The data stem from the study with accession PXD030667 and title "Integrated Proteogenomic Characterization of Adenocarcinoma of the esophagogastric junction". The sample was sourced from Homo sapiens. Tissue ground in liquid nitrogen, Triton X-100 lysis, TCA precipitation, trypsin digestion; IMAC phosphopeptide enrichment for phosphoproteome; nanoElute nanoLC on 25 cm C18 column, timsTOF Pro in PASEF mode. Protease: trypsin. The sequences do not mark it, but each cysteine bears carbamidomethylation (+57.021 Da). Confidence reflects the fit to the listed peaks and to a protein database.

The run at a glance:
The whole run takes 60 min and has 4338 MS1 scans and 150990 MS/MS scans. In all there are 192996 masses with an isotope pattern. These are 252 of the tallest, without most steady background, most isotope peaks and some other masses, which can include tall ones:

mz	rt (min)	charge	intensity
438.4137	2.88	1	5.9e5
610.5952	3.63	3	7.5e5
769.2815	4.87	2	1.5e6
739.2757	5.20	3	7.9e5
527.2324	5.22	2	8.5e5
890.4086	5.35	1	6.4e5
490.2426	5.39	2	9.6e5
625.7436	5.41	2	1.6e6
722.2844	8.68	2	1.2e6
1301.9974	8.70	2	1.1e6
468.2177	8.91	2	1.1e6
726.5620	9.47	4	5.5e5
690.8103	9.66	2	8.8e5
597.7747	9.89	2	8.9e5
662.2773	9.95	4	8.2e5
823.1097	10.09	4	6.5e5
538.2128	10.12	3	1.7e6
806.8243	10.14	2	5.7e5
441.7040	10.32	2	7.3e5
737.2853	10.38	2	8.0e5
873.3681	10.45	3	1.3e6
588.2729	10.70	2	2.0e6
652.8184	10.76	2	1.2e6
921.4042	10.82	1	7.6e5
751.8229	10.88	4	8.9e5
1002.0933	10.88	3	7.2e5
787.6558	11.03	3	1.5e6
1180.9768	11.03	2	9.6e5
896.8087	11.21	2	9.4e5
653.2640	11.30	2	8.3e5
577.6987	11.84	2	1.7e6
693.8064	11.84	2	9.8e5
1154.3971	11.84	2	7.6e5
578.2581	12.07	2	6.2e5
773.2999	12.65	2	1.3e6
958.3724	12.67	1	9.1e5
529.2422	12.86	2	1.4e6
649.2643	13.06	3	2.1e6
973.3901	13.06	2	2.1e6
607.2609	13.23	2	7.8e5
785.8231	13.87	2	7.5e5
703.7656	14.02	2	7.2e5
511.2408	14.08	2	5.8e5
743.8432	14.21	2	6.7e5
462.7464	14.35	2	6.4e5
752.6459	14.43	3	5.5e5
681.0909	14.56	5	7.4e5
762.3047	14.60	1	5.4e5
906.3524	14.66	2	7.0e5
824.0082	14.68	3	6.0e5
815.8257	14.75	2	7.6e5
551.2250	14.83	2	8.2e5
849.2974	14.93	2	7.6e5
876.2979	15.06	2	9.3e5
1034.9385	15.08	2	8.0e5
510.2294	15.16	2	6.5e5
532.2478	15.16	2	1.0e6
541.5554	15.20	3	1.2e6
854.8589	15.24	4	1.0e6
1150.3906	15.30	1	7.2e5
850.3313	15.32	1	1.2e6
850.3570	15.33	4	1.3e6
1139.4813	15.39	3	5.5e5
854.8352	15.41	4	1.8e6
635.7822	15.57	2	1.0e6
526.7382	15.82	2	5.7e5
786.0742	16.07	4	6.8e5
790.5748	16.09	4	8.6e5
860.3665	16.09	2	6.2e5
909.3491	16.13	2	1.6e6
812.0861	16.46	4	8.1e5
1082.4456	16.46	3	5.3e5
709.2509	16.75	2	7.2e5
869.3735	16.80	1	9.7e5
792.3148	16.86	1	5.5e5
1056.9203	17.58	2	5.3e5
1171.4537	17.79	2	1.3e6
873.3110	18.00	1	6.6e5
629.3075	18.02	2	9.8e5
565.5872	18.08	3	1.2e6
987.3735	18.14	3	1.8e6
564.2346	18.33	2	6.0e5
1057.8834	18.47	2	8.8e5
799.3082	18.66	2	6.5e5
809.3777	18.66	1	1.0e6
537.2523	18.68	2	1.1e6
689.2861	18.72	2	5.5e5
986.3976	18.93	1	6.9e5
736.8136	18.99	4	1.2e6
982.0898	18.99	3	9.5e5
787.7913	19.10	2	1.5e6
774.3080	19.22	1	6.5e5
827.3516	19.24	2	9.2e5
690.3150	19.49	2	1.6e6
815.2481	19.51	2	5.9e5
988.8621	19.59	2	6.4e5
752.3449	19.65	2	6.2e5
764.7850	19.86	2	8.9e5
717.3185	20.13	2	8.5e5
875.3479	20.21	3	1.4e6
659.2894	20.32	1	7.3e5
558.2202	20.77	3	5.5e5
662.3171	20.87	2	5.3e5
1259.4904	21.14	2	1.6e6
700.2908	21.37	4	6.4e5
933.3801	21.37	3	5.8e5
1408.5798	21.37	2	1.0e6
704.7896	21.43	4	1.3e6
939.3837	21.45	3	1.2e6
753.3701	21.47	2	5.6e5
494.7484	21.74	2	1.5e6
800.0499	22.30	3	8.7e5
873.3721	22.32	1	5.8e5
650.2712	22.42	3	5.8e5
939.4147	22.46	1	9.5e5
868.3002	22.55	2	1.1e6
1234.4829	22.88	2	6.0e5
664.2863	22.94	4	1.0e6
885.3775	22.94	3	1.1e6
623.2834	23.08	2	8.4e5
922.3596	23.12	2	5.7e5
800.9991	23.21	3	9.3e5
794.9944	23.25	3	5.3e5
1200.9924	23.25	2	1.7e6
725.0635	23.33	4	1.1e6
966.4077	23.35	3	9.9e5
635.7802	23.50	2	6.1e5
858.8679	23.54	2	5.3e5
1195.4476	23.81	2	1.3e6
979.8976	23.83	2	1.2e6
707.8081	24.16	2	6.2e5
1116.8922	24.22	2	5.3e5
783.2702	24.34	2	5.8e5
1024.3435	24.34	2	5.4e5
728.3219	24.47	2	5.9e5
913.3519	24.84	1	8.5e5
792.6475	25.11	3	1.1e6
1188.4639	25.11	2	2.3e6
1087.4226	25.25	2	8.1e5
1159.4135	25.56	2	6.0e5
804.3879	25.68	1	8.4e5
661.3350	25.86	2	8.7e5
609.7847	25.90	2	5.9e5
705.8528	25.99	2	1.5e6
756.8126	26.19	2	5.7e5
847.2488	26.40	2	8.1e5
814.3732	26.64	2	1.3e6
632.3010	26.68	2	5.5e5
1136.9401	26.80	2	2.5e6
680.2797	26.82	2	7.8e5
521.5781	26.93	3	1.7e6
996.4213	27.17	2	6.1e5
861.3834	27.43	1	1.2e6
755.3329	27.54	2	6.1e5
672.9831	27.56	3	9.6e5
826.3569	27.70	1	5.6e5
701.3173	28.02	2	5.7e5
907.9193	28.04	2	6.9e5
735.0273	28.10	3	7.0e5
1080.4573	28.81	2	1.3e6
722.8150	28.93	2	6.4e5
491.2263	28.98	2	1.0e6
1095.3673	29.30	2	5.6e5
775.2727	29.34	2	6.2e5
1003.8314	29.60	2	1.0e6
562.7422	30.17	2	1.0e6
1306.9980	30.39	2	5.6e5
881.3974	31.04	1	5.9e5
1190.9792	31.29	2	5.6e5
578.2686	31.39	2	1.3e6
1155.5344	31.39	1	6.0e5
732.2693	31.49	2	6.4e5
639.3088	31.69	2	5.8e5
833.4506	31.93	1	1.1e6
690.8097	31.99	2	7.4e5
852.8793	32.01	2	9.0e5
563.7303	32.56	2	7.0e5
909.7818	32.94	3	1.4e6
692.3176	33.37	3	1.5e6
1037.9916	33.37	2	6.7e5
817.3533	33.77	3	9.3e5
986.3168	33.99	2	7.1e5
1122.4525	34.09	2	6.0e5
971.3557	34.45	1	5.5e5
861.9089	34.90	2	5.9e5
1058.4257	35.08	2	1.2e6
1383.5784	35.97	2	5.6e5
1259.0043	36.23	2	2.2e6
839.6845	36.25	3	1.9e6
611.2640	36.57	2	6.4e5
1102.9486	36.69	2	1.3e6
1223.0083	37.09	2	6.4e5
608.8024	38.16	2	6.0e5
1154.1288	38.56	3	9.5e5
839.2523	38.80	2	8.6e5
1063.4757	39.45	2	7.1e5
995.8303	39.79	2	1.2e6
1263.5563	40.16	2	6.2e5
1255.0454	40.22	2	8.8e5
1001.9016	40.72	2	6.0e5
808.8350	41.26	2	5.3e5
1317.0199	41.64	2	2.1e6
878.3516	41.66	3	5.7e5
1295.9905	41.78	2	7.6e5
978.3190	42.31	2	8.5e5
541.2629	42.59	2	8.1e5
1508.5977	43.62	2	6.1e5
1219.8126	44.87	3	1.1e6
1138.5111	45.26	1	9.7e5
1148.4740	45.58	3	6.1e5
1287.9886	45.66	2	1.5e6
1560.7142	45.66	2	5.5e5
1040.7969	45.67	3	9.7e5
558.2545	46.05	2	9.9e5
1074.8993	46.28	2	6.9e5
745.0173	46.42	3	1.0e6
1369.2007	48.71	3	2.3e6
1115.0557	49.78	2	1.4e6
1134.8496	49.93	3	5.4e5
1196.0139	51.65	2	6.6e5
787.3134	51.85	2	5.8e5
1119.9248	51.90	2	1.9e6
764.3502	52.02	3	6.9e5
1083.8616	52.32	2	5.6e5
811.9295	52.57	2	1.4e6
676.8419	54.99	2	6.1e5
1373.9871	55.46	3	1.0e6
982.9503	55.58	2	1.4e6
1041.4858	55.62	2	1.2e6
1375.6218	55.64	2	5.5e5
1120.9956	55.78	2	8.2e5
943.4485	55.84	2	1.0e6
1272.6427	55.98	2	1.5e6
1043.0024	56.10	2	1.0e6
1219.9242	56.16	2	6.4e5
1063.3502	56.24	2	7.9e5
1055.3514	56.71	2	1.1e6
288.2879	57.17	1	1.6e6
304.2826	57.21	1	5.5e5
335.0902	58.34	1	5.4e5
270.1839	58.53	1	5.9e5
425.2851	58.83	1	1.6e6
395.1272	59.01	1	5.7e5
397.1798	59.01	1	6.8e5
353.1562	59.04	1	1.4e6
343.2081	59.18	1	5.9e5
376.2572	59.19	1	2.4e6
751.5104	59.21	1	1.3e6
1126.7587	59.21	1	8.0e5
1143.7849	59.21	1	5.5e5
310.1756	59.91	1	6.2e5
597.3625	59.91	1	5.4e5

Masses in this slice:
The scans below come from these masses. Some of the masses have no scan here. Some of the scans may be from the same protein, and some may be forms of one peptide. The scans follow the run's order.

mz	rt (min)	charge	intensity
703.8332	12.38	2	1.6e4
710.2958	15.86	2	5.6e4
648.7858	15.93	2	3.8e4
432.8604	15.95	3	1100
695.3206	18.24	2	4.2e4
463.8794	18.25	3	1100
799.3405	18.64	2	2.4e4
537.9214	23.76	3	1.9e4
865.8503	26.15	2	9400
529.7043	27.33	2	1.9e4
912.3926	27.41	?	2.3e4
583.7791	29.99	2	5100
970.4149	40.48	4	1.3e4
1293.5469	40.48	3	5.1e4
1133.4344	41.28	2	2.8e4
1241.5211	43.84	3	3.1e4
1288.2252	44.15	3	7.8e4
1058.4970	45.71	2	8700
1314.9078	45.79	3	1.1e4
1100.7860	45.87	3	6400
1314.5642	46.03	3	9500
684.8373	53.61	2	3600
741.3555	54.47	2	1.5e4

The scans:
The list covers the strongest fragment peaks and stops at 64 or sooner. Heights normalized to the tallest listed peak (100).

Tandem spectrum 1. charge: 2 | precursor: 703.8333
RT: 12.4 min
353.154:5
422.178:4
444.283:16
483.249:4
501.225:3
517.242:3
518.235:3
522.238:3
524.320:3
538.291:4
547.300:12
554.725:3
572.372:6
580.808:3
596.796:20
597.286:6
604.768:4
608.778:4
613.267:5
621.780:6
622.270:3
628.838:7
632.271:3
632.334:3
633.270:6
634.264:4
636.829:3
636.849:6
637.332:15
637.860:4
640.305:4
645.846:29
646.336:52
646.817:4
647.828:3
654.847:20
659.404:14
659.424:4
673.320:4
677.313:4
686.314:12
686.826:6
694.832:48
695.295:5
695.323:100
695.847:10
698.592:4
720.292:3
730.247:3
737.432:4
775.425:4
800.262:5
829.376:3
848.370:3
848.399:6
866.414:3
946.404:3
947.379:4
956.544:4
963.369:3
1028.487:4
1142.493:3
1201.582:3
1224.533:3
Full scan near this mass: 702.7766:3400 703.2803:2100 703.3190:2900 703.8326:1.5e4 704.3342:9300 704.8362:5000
Candidate peptides:
* QSHS(+79.97)LDSKPTVK 98%
Fragment annotation:
- 353.154: b3+
- 422.178: b4-H3PO4+
- 444.283: y4+
- 547.300: y10-H3PO4++
- 572.372: y5+
- 621.780: b11-H2O++
- 622.270: b11-NH3++
- 654.847: precursor-H3PO4++
- 659.404: y6+
- 694.832: precursor-H2O++
- 695.323: precursor-NH3++
- 730.247: b6-H2O+
- 956.544: y9-H3PO4+

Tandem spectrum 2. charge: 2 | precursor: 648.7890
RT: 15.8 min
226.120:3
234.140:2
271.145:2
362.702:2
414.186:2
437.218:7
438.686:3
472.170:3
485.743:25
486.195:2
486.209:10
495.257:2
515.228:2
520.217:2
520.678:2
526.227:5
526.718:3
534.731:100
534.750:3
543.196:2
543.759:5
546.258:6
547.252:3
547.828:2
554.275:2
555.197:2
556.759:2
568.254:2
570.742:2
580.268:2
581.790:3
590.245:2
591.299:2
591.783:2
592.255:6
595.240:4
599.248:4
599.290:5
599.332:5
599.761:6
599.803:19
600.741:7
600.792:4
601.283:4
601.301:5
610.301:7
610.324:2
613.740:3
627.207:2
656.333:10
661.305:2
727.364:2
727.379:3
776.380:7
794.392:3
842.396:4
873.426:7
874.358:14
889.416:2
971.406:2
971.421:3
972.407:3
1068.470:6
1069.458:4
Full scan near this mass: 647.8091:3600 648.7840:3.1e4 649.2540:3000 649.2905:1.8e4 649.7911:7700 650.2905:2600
Candidate peptides:
* LDPPPS(+79.97)PHSNR 95%
Fragment annotation:
- 437.218: y8-H3PO4++
- 485.743: y9-H3PO4++
- 486.209: y8++
- 526.227: y9-NH3++
- 534.731: y9++
- 592.255: y10++
- 599.803: precursor-H3PO4++
- 610.301: y5+
- 776.380: y7-H3PO4+
- 873.426: y8-H3PO4+
- 874.358: y7+
- 971.406: y8+
- 1068.470: y9+

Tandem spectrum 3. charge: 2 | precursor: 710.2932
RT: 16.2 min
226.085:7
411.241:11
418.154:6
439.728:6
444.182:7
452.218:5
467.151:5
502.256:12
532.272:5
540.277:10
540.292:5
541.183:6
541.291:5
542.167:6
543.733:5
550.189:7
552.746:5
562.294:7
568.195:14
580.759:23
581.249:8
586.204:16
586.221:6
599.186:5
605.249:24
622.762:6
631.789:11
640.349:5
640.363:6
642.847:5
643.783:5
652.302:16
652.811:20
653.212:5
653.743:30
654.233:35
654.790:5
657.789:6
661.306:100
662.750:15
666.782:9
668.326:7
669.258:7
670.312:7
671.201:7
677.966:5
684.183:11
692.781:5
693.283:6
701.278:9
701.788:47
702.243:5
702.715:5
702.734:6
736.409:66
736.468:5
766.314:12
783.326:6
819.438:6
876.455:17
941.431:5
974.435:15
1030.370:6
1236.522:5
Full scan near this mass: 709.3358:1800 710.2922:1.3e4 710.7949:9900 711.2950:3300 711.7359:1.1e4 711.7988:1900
Candidate peptides:
* SGDGEGT(+79.97)PVEHVR 99%
Fragment annotation:
- 411.241: y3+
- 540.292: y4+
- 543.733: y9-NH3++
- 562.294: internal PVEHV
- 580.759: y10++
- 586.204: b7-H3PO4+
- 657.789: y12-H2O++
- 661.306: precursor-H3PO4++
- 666.782: y12++
- 684.183: b7+
- 701.788: precursor-NH3++
- 736.409: y6+
- 819.438: y7-H3PO4+
- 876.455: y8-H3PO4+
- 974.435: y8+

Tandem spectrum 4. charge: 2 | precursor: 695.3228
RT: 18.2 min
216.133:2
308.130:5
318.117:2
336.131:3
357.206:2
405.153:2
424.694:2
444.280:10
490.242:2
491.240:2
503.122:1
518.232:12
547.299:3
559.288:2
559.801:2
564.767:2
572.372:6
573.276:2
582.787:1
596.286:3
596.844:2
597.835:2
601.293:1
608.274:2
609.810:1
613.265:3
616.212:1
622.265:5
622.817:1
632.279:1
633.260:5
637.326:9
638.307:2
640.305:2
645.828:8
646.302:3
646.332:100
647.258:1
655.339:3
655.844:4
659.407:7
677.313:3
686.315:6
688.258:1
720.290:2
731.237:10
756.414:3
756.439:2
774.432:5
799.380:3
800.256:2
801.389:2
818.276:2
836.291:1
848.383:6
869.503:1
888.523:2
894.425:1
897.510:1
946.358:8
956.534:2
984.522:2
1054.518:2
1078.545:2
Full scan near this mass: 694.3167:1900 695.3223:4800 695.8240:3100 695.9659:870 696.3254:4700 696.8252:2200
Against scan 1, the neutral mass is about 17.02 Da lighter. Recurring here: that scan's y4+, y5+ and y6+. Moved by the same mass: scan 1's b3+ to 336.131.
Candidate peptides:
* (-17.03)-QSHS(+79.97)LDSKPTVK 99%
Fragment annotation:
- 216.133: internal SK
- 308.130: a3+
- 318.117: b3-H2O+
- 336.131: b3+
- 405.153: b4-H3PO4+
- 424.694: b8-H3PO4++
- 444.280: y4+
- 503.122: b4+
- 518.232: b5-H3PO4+
- 547.299: y10-H3PO4++
- 572.372: y5+
- 573.276: b11-H3PO4++
- 596.286: y10++
- 613.265: b11-H2O++
- 616.212: b5+
- 622.265: b11++
- 633.260: b6-H3PO4+
- 646.332: precursor-H3PO4++
- 659.407: y6+
- 686.315: precursor-H2O++
- 720.290: b7-H3PO4+
- 731.237: b6+
- 756.414: y7-H2O+
- 774.432: y7+
- 800.256: b7-H2O+
- 818.276: b7+
- 848.383: b8-H3PO4+
- 869.503: y8-H2O+
- 946.358: b8+
- 956.534: y9-H3PO4+
- 1054.518: y9+

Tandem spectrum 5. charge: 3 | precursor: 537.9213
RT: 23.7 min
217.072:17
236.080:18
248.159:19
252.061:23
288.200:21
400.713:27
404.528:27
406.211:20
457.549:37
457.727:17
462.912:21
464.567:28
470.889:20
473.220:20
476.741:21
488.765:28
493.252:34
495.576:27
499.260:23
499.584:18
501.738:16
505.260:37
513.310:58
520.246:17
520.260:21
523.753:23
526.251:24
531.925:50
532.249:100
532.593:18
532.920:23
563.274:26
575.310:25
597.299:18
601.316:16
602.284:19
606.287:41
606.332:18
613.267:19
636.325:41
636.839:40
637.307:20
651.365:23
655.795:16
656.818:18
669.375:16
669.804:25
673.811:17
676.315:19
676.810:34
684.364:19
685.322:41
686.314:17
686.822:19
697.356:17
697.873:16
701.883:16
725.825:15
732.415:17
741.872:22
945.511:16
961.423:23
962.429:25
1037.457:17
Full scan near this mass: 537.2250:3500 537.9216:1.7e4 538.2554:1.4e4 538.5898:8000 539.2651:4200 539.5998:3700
Candidate peptides:
* ELGTHLGHSS(+79.97)PQIR 60%
* ELGTHLGHS(+79.97)SPQIR 40%
Fragment annotation, taking the likeliest candidate:
- 288.200: y2+
- 457.727: b9-H2O++
- 488.765: y9-H3PO4++
- 505.260: precursor-H3PO4+++
- 513.310: y4+
- 520.246: b5-H2O+
- 531.925: precursor-H2O+++
- 532.249: precursor-NH3+++
- 606.287: y10++
- 636.325: y12-H3PO4++
- 656.818: y11++
- 669.375: y6-H3PO4+
- 676.315: y12-H2O++
- 676.810: y12-NH3++
- 685.322: y12++
- 741.872: y13++
- 961.423: y8+
- 962.429: y8+ isotope

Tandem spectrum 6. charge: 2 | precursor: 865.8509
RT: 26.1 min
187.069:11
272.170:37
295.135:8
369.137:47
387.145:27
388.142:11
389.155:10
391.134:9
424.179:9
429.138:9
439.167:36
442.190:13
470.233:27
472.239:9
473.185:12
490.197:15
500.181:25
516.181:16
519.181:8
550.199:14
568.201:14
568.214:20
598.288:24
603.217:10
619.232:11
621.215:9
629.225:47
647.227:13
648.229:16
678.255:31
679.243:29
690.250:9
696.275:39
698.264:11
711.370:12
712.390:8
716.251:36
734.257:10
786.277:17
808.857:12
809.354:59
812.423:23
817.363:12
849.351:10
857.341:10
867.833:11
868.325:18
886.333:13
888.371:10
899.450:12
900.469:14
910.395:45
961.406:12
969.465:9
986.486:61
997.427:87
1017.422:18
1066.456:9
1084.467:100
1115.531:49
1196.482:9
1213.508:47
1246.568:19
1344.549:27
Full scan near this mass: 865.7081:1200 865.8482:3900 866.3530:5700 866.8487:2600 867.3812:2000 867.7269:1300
Candidate peptides:
* EAGEMESSTLQES(+79.97)PR 99%
Fragment annotation:
- 187.069: internal GE
- 272.170: y2+
- 369.137: b4-H2O+
- 387.145: b4+
- 439.167: y3+
- 470.233: y4-H3PO4+
- 472.239: internal TLQE
- 500.181: b5-H2O+
- 550.199: y4-H2O+
- 568.214: y4+
- 598.288: y5-H3PO4+
- 619.232: a6+
- 629.225: b6-H2O+
- 647.227: b6+
- 678.255: y5-H2O+
- 679.243: y5-NH3+
- 696.275: y5+
- 711.370: y6-H3PO4+
- 716.251: b7-H2O+
- 734.257: b7+
- 809.354: y6+
- 812.423: y7-H3PO4+
- 857.341: precursor-NH3++
- 899.450: y8-H3PO4+
- 910.395: y7+
- 986.486: y9-H3PO4+
- 997.427: y8+
- 1017.422: b10-H2O+
- 1066.456: y9-H2O+
- 1084.467: y9+
- 1115.531: y10-H3PO4+
- 1196.482: y10-NH3+
- 1213.508: y10+
- 1246.568: y11-H3PO4+
- 1344.549: y11+

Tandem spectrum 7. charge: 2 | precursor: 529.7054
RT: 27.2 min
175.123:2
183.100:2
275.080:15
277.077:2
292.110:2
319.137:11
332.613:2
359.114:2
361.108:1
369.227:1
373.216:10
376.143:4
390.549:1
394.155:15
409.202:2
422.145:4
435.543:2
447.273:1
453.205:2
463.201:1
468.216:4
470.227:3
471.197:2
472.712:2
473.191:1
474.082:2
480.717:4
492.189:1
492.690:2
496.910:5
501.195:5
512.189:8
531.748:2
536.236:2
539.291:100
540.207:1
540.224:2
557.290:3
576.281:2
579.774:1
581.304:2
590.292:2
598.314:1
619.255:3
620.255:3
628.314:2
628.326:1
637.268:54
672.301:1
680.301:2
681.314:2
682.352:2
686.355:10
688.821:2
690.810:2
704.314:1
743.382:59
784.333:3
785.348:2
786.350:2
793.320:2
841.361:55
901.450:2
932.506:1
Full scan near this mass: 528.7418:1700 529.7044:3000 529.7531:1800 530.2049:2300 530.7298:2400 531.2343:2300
Candidate peptides:
* GCGFPS(+79.97)PTR 98%
Fragment annotation:
- 275.080: b3+
- 319.137: y5++
- 373.216: y3+
- 394.155: a4+
- 422.145: b4+
- 480.717: precursor-H3PO4++
- 492.189: y8-H2O++
- 492.690: y8-NH3++
- 501.195: y8++
- 539.291: y5-H3PO4+
- 540.207: y4+
- 619.255: y5-H2O+
- 637.268: y5+
- 686.355: y6-H3PO4+
- 743.382: y7-H3PO4+
- 784.333: y6+
- 841.361: y7+

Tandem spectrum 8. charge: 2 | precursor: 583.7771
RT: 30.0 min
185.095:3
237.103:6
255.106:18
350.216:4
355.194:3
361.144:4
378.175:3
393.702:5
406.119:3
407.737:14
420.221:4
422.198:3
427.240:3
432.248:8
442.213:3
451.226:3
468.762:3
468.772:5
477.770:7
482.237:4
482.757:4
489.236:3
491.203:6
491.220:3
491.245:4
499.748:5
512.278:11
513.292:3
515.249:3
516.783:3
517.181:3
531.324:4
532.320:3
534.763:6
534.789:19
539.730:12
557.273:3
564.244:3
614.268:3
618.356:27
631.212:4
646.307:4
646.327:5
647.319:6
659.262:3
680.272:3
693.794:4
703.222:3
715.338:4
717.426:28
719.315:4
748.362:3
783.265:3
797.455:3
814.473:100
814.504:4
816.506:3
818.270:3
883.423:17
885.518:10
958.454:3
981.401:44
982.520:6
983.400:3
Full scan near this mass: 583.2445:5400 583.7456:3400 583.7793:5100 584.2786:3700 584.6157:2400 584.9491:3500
Candidate peptides:
* NS(+79.97)APVSVSAVR 99%
Fragment annotation:
- 255.106: b3-H3PO4+
- 350.216: y7-H2O++
- 407.737: y8++
- 432.248: y4+
- 451.226: b5-H3PO4+
- 477.770: y10-H3PO4++
- 531.324: y5+
- 534.789: precursor-H3PO4++
- 618.356: y6+
- 717.426: y7+
- 797.455: y8-NH3+
- 814.473: y8+
- 885.518: y9+

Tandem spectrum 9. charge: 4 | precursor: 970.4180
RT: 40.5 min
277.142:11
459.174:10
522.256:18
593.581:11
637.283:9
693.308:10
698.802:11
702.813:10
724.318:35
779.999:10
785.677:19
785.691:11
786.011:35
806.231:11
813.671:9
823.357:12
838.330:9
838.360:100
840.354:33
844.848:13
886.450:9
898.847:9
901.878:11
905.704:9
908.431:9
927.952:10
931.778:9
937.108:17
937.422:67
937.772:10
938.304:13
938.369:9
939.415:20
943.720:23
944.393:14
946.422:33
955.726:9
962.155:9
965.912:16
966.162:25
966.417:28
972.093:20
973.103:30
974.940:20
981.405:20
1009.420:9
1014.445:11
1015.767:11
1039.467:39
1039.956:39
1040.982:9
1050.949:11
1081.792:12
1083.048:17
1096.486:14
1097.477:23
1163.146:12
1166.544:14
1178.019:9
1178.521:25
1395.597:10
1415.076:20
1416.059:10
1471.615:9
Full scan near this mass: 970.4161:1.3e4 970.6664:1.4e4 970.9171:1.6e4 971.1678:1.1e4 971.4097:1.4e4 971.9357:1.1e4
Candidate peptides:
* RTSDPSAAVNHVS(+79.97)STTSLGENYEDDDLVNSDEVM(+15.99)K 20%
* RTSDPSAAVNHVSS(+79.97)TTSLGENYEDDDLVNSDEVM(+15.99)K 20%
* RTSDPS(+79.97)AAVNHVSSTTSLGENYEDDDLVNSDEVM(+15.99)K 10%
* RTSDPSAAVNHVSSTTS(+79.97)LGENYEDDDLVNSDEVM(+15.99)K 10%
Fragment annotation, taking the likeliest candidate:
- 459.174: internal DDDL
- 522.256: y4+
- 637.283: y5+
- 693.308: b20+++
- 724.318: y6+
- 785.677: b22+++
- 786.011: b22+++ isotope
- 838.360: y7+
- 937.422: y8+
- 943.720: b26+++
- 946.422: b18++
- 965.912: y16++
- 966.162: precursor-NH3++++
- 966.417: b19-NH3++
- 974.940: b19++
- 981.405: b27+++
- 1014.445: b28+++
- 1039.467: b20++
- 1050.949: y18++
- 1096.486: b21++
- 1178.019: b22++
- 1178.521: b22++ isotope
- 1395.597: y12+
- 1415.076: b26++
- 1471.615: b27++

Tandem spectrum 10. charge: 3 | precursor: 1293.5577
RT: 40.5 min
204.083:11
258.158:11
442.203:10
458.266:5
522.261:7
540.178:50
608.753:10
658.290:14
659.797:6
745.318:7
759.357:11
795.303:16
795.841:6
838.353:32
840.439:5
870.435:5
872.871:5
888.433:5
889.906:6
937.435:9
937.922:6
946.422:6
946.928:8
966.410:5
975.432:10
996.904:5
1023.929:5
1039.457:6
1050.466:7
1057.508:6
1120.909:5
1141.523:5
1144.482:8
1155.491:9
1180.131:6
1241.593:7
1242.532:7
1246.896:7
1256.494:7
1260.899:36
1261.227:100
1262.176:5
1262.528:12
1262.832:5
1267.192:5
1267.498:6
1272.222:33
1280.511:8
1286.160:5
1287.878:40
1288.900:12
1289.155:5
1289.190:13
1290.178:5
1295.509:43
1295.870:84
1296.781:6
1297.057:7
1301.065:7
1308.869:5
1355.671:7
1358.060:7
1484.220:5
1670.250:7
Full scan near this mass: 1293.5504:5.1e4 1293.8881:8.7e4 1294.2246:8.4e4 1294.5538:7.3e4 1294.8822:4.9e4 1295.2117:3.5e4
Candidate peptides:
* RTS(+79.97)DPSAAVNHVSSTTSLGENYEDDDLVNSDEVM(+15.99)K 65%
* RT(+79.97)SDPSAAVNHVSSTTSLGENYEDDDLVNSDEVM(+15.99)K 20%
Fragment annotation, taking the likeliest candidate:
- 258.158: b2+
- 442.203: b4-H3PO4+
- 522.261: y4+
- 540.178: b4+
- 608.753: b11++
- 658.290: b12++
- 745.318: b14++
- 795.303: b7+
- 795.841: b15++
- 838.353: y7+
- 889.906: b17++
- 937.435: y8+
- 937.922: b18-NH3++
- 946.422: b18++
- 946.928: b18++ isotope
- 966.410: b19-NH3++
- 1039.457: b20++
- 1242.532: b23++
- 1260.899: precursor-H3PO4+++
- 1261.227: precursor-H3PO4+++ isotope
- 1262.528: y11-H2O+
- 1272.222: precursor-CH4SO+++
- 1287.878: precursor-NH3+++
- 1670.250: y31++

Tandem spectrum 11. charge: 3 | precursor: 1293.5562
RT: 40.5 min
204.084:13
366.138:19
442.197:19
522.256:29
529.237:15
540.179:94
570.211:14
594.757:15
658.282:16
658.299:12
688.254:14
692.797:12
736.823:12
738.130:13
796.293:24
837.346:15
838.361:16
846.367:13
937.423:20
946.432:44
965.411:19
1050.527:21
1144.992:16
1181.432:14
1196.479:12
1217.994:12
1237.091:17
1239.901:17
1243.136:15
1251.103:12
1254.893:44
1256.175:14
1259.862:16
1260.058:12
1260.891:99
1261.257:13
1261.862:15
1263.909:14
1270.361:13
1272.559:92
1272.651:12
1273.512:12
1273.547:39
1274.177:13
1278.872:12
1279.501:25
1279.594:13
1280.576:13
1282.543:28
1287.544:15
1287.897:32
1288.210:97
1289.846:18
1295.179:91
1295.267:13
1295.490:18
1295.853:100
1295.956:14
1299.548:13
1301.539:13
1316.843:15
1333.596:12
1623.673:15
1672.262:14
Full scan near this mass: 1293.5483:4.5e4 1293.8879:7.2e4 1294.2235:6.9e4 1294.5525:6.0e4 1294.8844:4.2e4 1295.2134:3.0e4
Candidate peptides:
* RTS(+79.97)DPSAAVNHVSSTTSLGENYEDDDLVNSDEVM(+15.99)K 55%
* RT(+79.97)SDPSAAVNHVSSTTSLGENYEDDDLVNSDEVM(+15.99)K 35%
Fragment annotation, taking the likeliest candidate:
- 442.197: b4-H3PO4+
- 522.256: y4+
- 540.179: b4+
- 658.299: b12++
- 692.797: b13-H2O++
- 736.823: b14-NH3++
- 838.361: y7+
- 846.367: b16++
- 937.423: y8+
- 946.432: b18++
- 965.411: b9+
- 1050.527: y9+
- 1144.992: y20++
- 1260.891: precursor-H3PO4+++
- 1273.547: y23-H2O++
- 1280.576: y11+
- 1282.543: y23++
- 1287.544: precursor-H2O+++
- 1287.897: precursor-NH3+++

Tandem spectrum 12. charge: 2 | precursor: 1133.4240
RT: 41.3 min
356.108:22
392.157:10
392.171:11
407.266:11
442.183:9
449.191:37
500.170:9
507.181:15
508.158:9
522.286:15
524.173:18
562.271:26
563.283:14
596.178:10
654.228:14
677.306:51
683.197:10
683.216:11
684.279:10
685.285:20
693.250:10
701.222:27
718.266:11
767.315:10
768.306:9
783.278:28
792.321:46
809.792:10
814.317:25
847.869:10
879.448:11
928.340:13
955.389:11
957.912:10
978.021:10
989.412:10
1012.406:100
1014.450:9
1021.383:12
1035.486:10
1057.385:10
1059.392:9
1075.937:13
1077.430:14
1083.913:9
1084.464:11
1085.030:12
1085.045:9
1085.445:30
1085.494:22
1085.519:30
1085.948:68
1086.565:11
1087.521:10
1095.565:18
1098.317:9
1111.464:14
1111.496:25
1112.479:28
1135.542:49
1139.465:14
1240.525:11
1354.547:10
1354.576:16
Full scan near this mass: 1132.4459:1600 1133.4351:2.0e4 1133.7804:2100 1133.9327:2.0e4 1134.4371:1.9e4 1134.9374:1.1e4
Candidate peptides:
* EDEEES(+79.97)LNEVGYDDIGGCR 99%
Fragment annotation:
- 356.108: b3-H2O+
- 392.171: y3+
- 449.191: y4+
- 524.173: internal ES(+79.97)LN
- 562.271: y5+
- 677.306: y6+
- 701.222: b6-H3PO4+
- 792.321: y7+
- 814.317: b7-H3PO4+
- 928.340: b8-H3PO4+
- 955.389: y8+
- 1012.406: y9+
- 1057.385: b9-H3PO4+
- 1111.496: y10+
- 1240.525: y11+
- 1354.576: y12+

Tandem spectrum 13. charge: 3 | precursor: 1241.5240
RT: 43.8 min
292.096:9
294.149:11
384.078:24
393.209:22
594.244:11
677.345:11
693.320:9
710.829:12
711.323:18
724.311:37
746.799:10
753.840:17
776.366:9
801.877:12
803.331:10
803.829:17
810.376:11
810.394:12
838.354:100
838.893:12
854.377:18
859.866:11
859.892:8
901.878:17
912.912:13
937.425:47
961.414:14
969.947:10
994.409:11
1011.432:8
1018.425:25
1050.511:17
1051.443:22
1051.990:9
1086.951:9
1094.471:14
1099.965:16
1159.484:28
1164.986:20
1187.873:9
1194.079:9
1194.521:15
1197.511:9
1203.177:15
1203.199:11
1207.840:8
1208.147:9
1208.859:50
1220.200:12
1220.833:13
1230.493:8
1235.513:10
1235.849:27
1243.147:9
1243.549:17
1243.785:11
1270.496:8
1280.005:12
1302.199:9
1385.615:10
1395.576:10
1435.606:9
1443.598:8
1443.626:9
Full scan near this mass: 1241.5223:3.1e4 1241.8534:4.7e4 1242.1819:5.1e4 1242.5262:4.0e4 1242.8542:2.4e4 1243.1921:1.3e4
Candidate peptides:
* TS(+79.97)DPSAAVNHVSSTTSLGENYEDDDLVNSDEVM(+15.99)K 40%
* T(+79.97)SDPSAAVNHVSSTTSLGENYEDDDLVNSDEVM(+15.99)K 30%
* TSDPS(+79.97)AAVNHVSSTTSLGENYEDDDLVNSDEVM(+15.99)K 15%
Fragment annotation, taking the likeliest candidate:
- 294.149: y2+
- 384.078: b3+
- 393.209: y3+
- 711.323: b8-H3PO4+
- 724.311: y6+
- 803.331: b16-NH3++
- 803.829: b16-NH3++ isotope
- 838.354: y7+
- 859.866: b17-NH3++
- 937.425: y8+
- 961.414: b19++
- 994.409: y17++
- 1018.425: b20++
- 1050.511: y9+
- 1094.471: y19++
- 1099.965: b21++
- 1159.484: b11+
- 1207.840: y33+++
- 1208.859: precursor-H3PO4+++
- 1230.493: y22-NH3++
- 1235.513: precursor-H2O+++
- 1235.849: precursor-NH3+++
- 1270.496: b24-H2O++
- 1395.576: y12+

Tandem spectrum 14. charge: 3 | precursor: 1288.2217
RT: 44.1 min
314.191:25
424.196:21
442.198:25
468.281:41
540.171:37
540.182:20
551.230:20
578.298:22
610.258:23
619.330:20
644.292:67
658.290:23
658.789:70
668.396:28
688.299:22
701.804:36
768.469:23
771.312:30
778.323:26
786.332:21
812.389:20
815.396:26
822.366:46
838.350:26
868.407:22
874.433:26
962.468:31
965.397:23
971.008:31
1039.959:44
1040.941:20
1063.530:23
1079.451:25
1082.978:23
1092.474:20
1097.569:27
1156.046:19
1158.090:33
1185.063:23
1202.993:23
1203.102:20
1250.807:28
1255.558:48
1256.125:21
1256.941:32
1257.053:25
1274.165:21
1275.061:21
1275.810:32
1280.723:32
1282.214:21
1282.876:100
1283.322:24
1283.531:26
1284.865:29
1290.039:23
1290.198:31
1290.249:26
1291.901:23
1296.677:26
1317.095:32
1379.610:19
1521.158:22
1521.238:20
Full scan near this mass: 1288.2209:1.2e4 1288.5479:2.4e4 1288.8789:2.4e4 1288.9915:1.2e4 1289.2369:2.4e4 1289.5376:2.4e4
Candidate peptides:
* RTS(+79.97)DPSAAVNHVSSTTSLGENYEDDDLVNSDEVMK 35%
* RT(+79.97)SDPSAAVNHVSSTTSLGENYEDDDLVNSDEVMK 20%
Fragment annotation, taking the likeliest candidate:
- 442.198: b4-H3PO4+
- 540.182: b4+
- 658.290: b12++
- 701.804: b13++
- 822.366: y7+
- 965.397: b9+
- 1079.451: b10+
- 1255.558: precursor-H3PO4+++
- 1282.214: precursor-H2O+++
- 1379.610: y12+
- 1521.158: b28++

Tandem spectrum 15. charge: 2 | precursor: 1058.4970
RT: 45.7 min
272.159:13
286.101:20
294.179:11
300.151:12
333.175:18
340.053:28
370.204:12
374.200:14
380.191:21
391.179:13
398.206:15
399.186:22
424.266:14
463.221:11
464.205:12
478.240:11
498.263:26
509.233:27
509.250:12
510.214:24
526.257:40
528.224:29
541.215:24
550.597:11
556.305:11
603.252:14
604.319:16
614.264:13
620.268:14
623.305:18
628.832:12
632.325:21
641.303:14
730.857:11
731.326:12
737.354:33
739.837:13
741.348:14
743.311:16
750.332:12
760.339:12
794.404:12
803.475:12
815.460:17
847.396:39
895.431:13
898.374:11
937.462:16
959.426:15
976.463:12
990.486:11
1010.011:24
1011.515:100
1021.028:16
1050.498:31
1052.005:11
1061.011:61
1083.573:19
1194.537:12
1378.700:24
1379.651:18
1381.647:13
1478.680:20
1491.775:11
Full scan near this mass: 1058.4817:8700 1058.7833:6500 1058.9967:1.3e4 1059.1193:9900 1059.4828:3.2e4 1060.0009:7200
Candidate peptides:
* GPSGVQPNPAETS(+79.97)PISLAEGK 75%
* GPSGVQPNPAET(+79.97)SPISLAEGK 10%
Fragment annotation, taking the likeliest candidate:
- 333.175: y3+
- 370.204: a5+
- 380.191: b5-H2O+
- 398.206: b5+
- 498.263: a6+
- 509.233: b6-NH3+
- 526.257: b6+
- 604.319: y6+
- 623.305: b7+
- 737.354: b8+
- 1194.537: y11-NH3+
- 1379.651: y13+

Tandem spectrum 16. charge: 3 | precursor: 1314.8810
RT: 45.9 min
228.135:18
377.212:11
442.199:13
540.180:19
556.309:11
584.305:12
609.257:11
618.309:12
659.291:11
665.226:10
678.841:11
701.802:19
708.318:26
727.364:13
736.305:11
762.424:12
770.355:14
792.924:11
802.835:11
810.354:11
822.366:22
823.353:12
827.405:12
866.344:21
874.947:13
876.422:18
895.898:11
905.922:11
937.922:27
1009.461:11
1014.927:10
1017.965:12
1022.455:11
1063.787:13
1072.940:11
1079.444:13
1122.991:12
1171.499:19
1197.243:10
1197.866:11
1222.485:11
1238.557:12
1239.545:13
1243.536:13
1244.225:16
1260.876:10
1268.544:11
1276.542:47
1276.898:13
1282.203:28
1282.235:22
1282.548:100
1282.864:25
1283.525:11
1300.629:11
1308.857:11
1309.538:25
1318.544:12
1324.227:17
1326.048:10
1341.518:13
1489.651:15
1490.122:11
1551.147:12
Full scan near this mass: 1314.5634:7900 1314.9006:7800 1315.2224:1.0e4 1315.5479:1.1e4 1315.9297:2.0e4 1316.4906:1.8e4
Candidate peptides:
* RTS(+79.97)DPSAAVNHVSS(+79.97)TTSLGENYEDDDLVNSDEVMK 10%
* RTS(+79.97)DPSAAVNHVS(+79.97)STTSLGENYEDDDLVNSDEVMK 10%
* RTS(+79.97)DPSAAVNHVSSTTS(+79.97)LGENYEDDDLVNSDEVMK 5%
* RT(+79.97)SDPSAAVNHVSS(+79.97)TTSLGENYEDDDLVNSDEVMK 5%
Fragment annotation, taking the likeliest candidate:
- 442.199: b4-H3PO4+
- 540.180: b4+
- 701.802: b13++
- 708.318: y6+
- 736.305: b14-H3PO4++
- 822.366: y7+
- 866.344: b8+
- 1014.927: b19++
- 1079.444: b10+
- 1282.235: precursor-H3PO4+++
- 1308.857: precursor-H2O+++

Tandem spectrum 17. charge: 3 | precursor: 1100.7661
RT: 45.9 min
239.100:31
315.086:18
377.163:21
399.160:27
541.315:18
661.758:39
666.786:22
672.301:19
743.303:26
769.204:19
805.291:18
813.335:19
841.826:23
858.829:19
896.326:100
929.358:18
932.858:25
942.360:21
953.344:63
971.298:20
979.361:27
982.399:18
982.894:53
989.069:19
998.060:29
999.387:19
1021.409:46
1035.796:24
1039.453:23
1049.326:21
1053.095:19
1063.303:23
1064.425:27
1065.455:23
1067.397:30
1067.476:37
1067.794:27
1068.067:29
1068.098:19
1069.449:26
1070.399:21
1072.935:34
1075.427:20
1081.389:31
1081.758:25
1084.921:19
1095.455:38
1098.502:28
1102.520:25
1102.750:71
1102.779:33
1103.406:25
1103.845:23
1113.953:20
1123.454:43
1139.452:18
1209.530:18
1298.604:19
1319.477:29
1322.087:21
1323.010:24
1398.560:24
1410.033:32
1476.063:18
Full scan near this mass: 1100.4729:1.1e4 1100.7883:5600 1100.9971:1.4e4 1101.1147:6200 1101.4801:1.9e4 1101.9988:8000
Candidate peptides:
* FPS(+79.97)GNQGGAGPSQGSGGGTGGSVYTEDNDDDLYG 60%
Fragment annotation:
- 239.100: y2+
- 896.326: b9+
- 953.344: b10+
- 1039.453: b12-H3PO4+
- 1068.098: precursor-H3PO4+++
- 1319.477: y11+

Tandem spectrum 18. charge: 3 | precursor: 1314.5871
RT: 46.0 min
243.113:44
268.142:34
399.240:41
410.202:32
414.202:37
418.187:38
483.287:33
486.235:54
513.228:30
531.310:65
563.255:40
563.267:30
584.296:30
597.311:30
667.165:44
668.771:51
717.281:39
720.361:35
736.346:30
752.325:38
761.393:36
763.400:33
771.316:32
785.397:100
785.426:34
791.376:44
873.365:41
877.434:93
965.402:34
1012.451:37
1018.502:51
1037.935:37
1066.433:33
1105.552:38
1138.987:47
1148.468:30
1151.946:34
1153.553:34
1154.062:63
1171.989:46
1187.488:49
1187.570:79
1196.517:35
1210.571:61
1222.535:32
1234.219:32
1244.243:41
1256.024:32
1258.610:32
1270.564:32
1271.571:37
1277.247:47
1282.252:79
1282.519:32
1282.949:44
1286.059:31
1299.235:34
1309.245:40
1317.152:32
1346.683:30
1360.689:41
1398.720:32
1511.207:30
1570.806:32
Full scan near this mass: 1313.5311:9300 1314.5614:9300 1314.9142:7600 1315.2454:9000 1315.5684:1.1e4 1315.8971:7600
Candidate peptides:
* NQALNS(+79.97)TNGELNADDPTAGHSNAPITAPAEVEVADETK 40%
* NQALNST(+79.97)NGELNADDPTAGHSNAPITAPAEVEVADETK 15%
Fragment annotation, taking the likeliest candidate:
- 243.113: b2+
- 410.202: b4-NH3+
- 563.267: y5+
- 785.397: y15++
- 791.376: y7+
- 1018.502: y20++
- 1187.570: y11+
- 1210.571: y24++
- 1258.610: y12+

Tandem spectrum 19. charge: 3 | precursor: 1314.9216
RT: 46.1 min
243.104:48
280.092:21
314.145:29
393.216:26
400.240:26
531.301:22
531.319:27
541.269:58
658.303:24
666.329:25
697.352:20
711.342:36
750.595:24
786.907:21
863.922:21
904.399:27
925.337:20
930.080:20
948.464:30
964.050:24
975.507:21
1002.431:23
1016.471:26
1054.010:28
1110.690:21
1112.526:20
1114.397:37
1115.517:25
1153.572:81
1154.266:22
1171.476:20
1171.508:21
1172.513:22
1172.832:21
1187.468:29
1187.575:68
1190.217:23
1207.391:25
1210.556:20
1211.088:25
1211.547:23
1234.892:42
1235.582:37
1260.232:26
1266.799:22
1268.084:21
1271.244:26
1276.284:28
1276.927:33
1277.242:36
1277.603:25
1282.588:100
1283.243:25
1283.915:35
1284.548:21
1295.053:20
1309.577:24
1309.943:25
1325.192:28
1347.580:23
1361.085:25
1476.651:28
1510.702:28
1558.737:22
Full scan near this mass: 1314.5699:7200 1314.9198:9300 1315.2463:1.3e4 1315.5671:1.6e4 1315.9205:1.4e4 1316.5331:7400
Candidate peptides:
* NQALNS(+79.97)TN(+0.98)GELNADDPTAGHSNAPITAPAEVEVADETK 20%
* NQALNS(+79.97)TNGELN(+0.98)ADDPTAGHSNAPITAPAEVEVADETK 15%
Fragment annotation, taking the likeliest candidate:
- 243.104: b2+
- 314.145: b3+
- 541.269: b5+
- 711.342: b7-H3PO4+
- 1002.431: b20-H3PO4++
- 1054.010: y21++
- 1187.468: b23++
- 1187.575: y11+
- 1210.556: y24++
- 1268.084: y25++

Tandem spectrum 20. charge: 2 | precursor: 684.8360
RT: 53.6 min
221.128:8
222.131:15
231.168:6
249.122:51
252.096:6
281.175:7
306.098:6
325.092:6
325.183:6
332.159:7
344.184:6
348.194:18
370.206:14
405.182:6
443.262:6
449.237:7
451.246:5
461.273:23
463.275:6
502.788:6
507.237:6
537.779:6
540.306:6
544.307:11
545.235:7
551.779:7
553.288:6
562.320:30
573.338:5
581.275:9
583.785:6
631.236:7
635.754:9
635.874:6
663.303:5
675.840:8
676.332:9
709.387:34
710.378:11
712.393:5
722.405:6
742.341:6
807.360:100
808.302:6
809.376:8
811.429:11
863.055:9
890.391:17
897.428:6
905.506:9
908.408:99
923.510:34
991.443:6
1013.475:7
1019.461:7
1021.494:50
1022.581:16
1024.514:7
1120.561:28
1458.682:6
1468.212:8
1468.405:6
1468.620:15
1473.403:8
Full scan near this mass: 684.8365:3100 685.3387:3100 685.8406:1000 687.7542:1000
Candidate peptides:
* TFVLTPELS(+79.97)PGK 99%
Fragment annotation:
- 221.128: a2+
- 249.122: b2+
- 348.194: b3+
- 370.206: y4-H3PO4+
- 443.262: b4-H2O+
- 461.273: b4+
- 544.307: b5-H2O+
- 551.779: y10-H2O++
- 562.320: b5+
- 675.840: precursor-H2O++
- 676.332: precursor-NH3++
- 709.387: y7-H3PO4+
- 807.360: y7+
- 890.391: y8-H2O+
- 908.408: y8+
- 923.510: y9-H3PO4+
- 1021.494: y9+
- 1022.581: y10-H3PO4+
- 1120.561: y10+

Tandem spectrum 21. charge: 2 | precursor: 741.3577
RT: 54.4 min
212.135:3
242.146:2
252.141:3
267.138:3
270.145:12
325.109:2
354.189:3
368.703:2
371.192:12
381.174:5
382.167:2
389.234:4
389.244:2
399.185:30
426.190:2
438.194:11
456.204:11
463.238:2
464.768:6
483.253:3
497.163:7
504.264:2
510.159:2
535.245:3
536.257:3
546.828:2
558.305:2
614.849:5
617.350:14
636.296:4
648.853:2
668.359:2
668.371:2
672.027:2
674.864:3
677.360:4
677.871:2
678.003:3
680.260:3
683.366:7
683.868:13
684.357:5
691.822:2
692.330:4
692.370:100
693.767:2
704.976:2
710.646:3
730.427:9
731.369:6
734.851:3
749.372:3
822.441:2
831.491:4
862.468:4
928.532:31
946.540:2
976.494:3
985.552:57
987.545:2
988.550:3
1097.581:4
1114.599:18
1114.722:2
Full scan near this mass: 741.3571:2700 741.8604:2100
Candidate peptides:
* SS(+79.97)LEGPTILDIEK 75%
* S(+79.97)SLEGPTILDIEK 20%
Fragment annotation, taking the likeliest candidate:
- 270.145: b3-H3PO4+
- 389.244: y3+
- 399.185: b4-H3PO4+
- 456.204: b5-H3PO4+
- 464.768: y8++
- 497.163: b4+
- 504.264: y4+
- 617.350: y5+
- 648.853: y12-H3PO4++
- 692.370: precursor-H3PO4++
- 730.427: y6+
- 831.491: y7+
- 928.532: y8+
- 985.552: y9+
- 1097.581: y10-NH3+
- 1114.599: y10+

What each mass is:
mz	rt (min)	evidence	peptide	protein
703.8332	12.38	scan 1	QSHS(+79.97)LDSKPTVK	ARHGAP31
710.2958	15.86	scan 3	SGDGEGT(+79.97)PVEHVR	CYFIP1
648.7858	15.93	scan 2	LDPPPS(+79.97)PHSNR	AGAP3
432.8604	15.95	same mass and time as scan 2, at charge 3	LDPPPS(+79.97)PHSNR	AGAP3
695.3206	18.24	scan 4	(-17.03)-QSHS(+79.97)LDSKPTVK	ARHGAP31
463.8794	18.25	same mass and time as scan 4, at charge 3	(-17.03)-QSHS(+79.97)LDSKPTVK	ARHGAP31
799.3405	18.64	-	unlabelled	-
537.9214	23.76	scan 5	ELGTHLGHSS(+79.97)PQIR (site uncertain)	ARHGAP31
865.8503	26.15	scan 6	EAGEMESSTLQES(+79.97)PR	ARHGAP31
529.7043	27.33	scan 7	GCGFPS(+79.97)PTR	ARHGAP31
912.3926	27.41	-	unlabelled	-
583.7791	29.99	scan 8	NS(+79.97)APVSVSAVR	ARHGAP31
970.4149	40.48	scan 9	RTSDPSAAVNHVS(+79.97)STTSLGENYEDDDLVNSDEVM(+15.99)K (only a guess)	ATL2, if the peptide is right
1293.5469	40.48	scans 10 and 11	RTS(+79.97)DPSAAVNHVSSTTSLGENYEDDDLVNSDEVM(+15.99)K (site uncertain)	ATL2
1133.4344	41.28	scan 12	EDEEES(+79.97)LNEVGYDDIGGCR	VCP
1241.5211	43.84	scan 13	TS(+79.97)DPSAAVNHVSSTTSLGENYEDDDLVNSDEVM(+15.99)K (site uncertain)	ATL2
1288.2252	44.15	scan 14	RTS(+79.97)DPSAAVNHVSSTTSLGENYEDDDLVNSDEVMK (only a guess)	ATL2, if the peptide is right
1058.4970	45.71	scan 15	GPSGVQPNPAETS(+79.97)PISLAEGK (site uncertain)	ARHGAP31
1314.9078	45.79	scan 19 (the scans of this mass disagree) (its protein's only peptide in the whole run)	NQALNS(+79.97)TN(+0.98)GELNADDPTAGHSNAPITAPAEVEVADETK (only a guess)	CSNK1G2, if the peptide is right (rests on one peptide)
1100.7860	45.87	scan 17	FPS(+79.97)GNQGGAGPSQGSGGGTGGSVYTEDNDDDLYG (uncertain)	VCP, if the peptide is right
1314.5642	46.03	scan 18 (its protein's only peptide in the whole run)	NQALNS(+79.97)TNGELNADDPTAGHSNAPITAPAEVEVADETK (only a guess)	CSNK1G2, if the peptide is right (rests on one peptide)
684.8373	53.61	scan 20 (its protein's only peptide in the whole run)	TFVLTPELS(+79.97)PGK	MTBP (rests on one peptide)
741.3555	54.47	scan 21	SS(+79.97)LEGPTILDIEK (site uncertain)	CYFIP1

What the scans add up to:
- Scans 1, 4, 5, 6, 7, 8 and 15: 6 peptides of Rho GTPase-activating protein 31 (ARHGAP31, Q2M1Z3). These scans cover residues 617-631, 858-866, 951-962, 1024-1058 and 1177-1187 of its 1444 residues.
- Scans 3 and 21: 2 peptides of Cytoplasmic FMR1-interacting protein 1 (CYFIP1, Q7L576). These scans cover residues 582-594 and 1228-1240 of its 1253 residues.
- Scans 10, 11 and 13: 2 peptides of Atlastin-2 (ATL2, Q8NHH9). These scans cover residues 22-56 of its 583 residues. Scans 9, 14 and 16 may belong here too.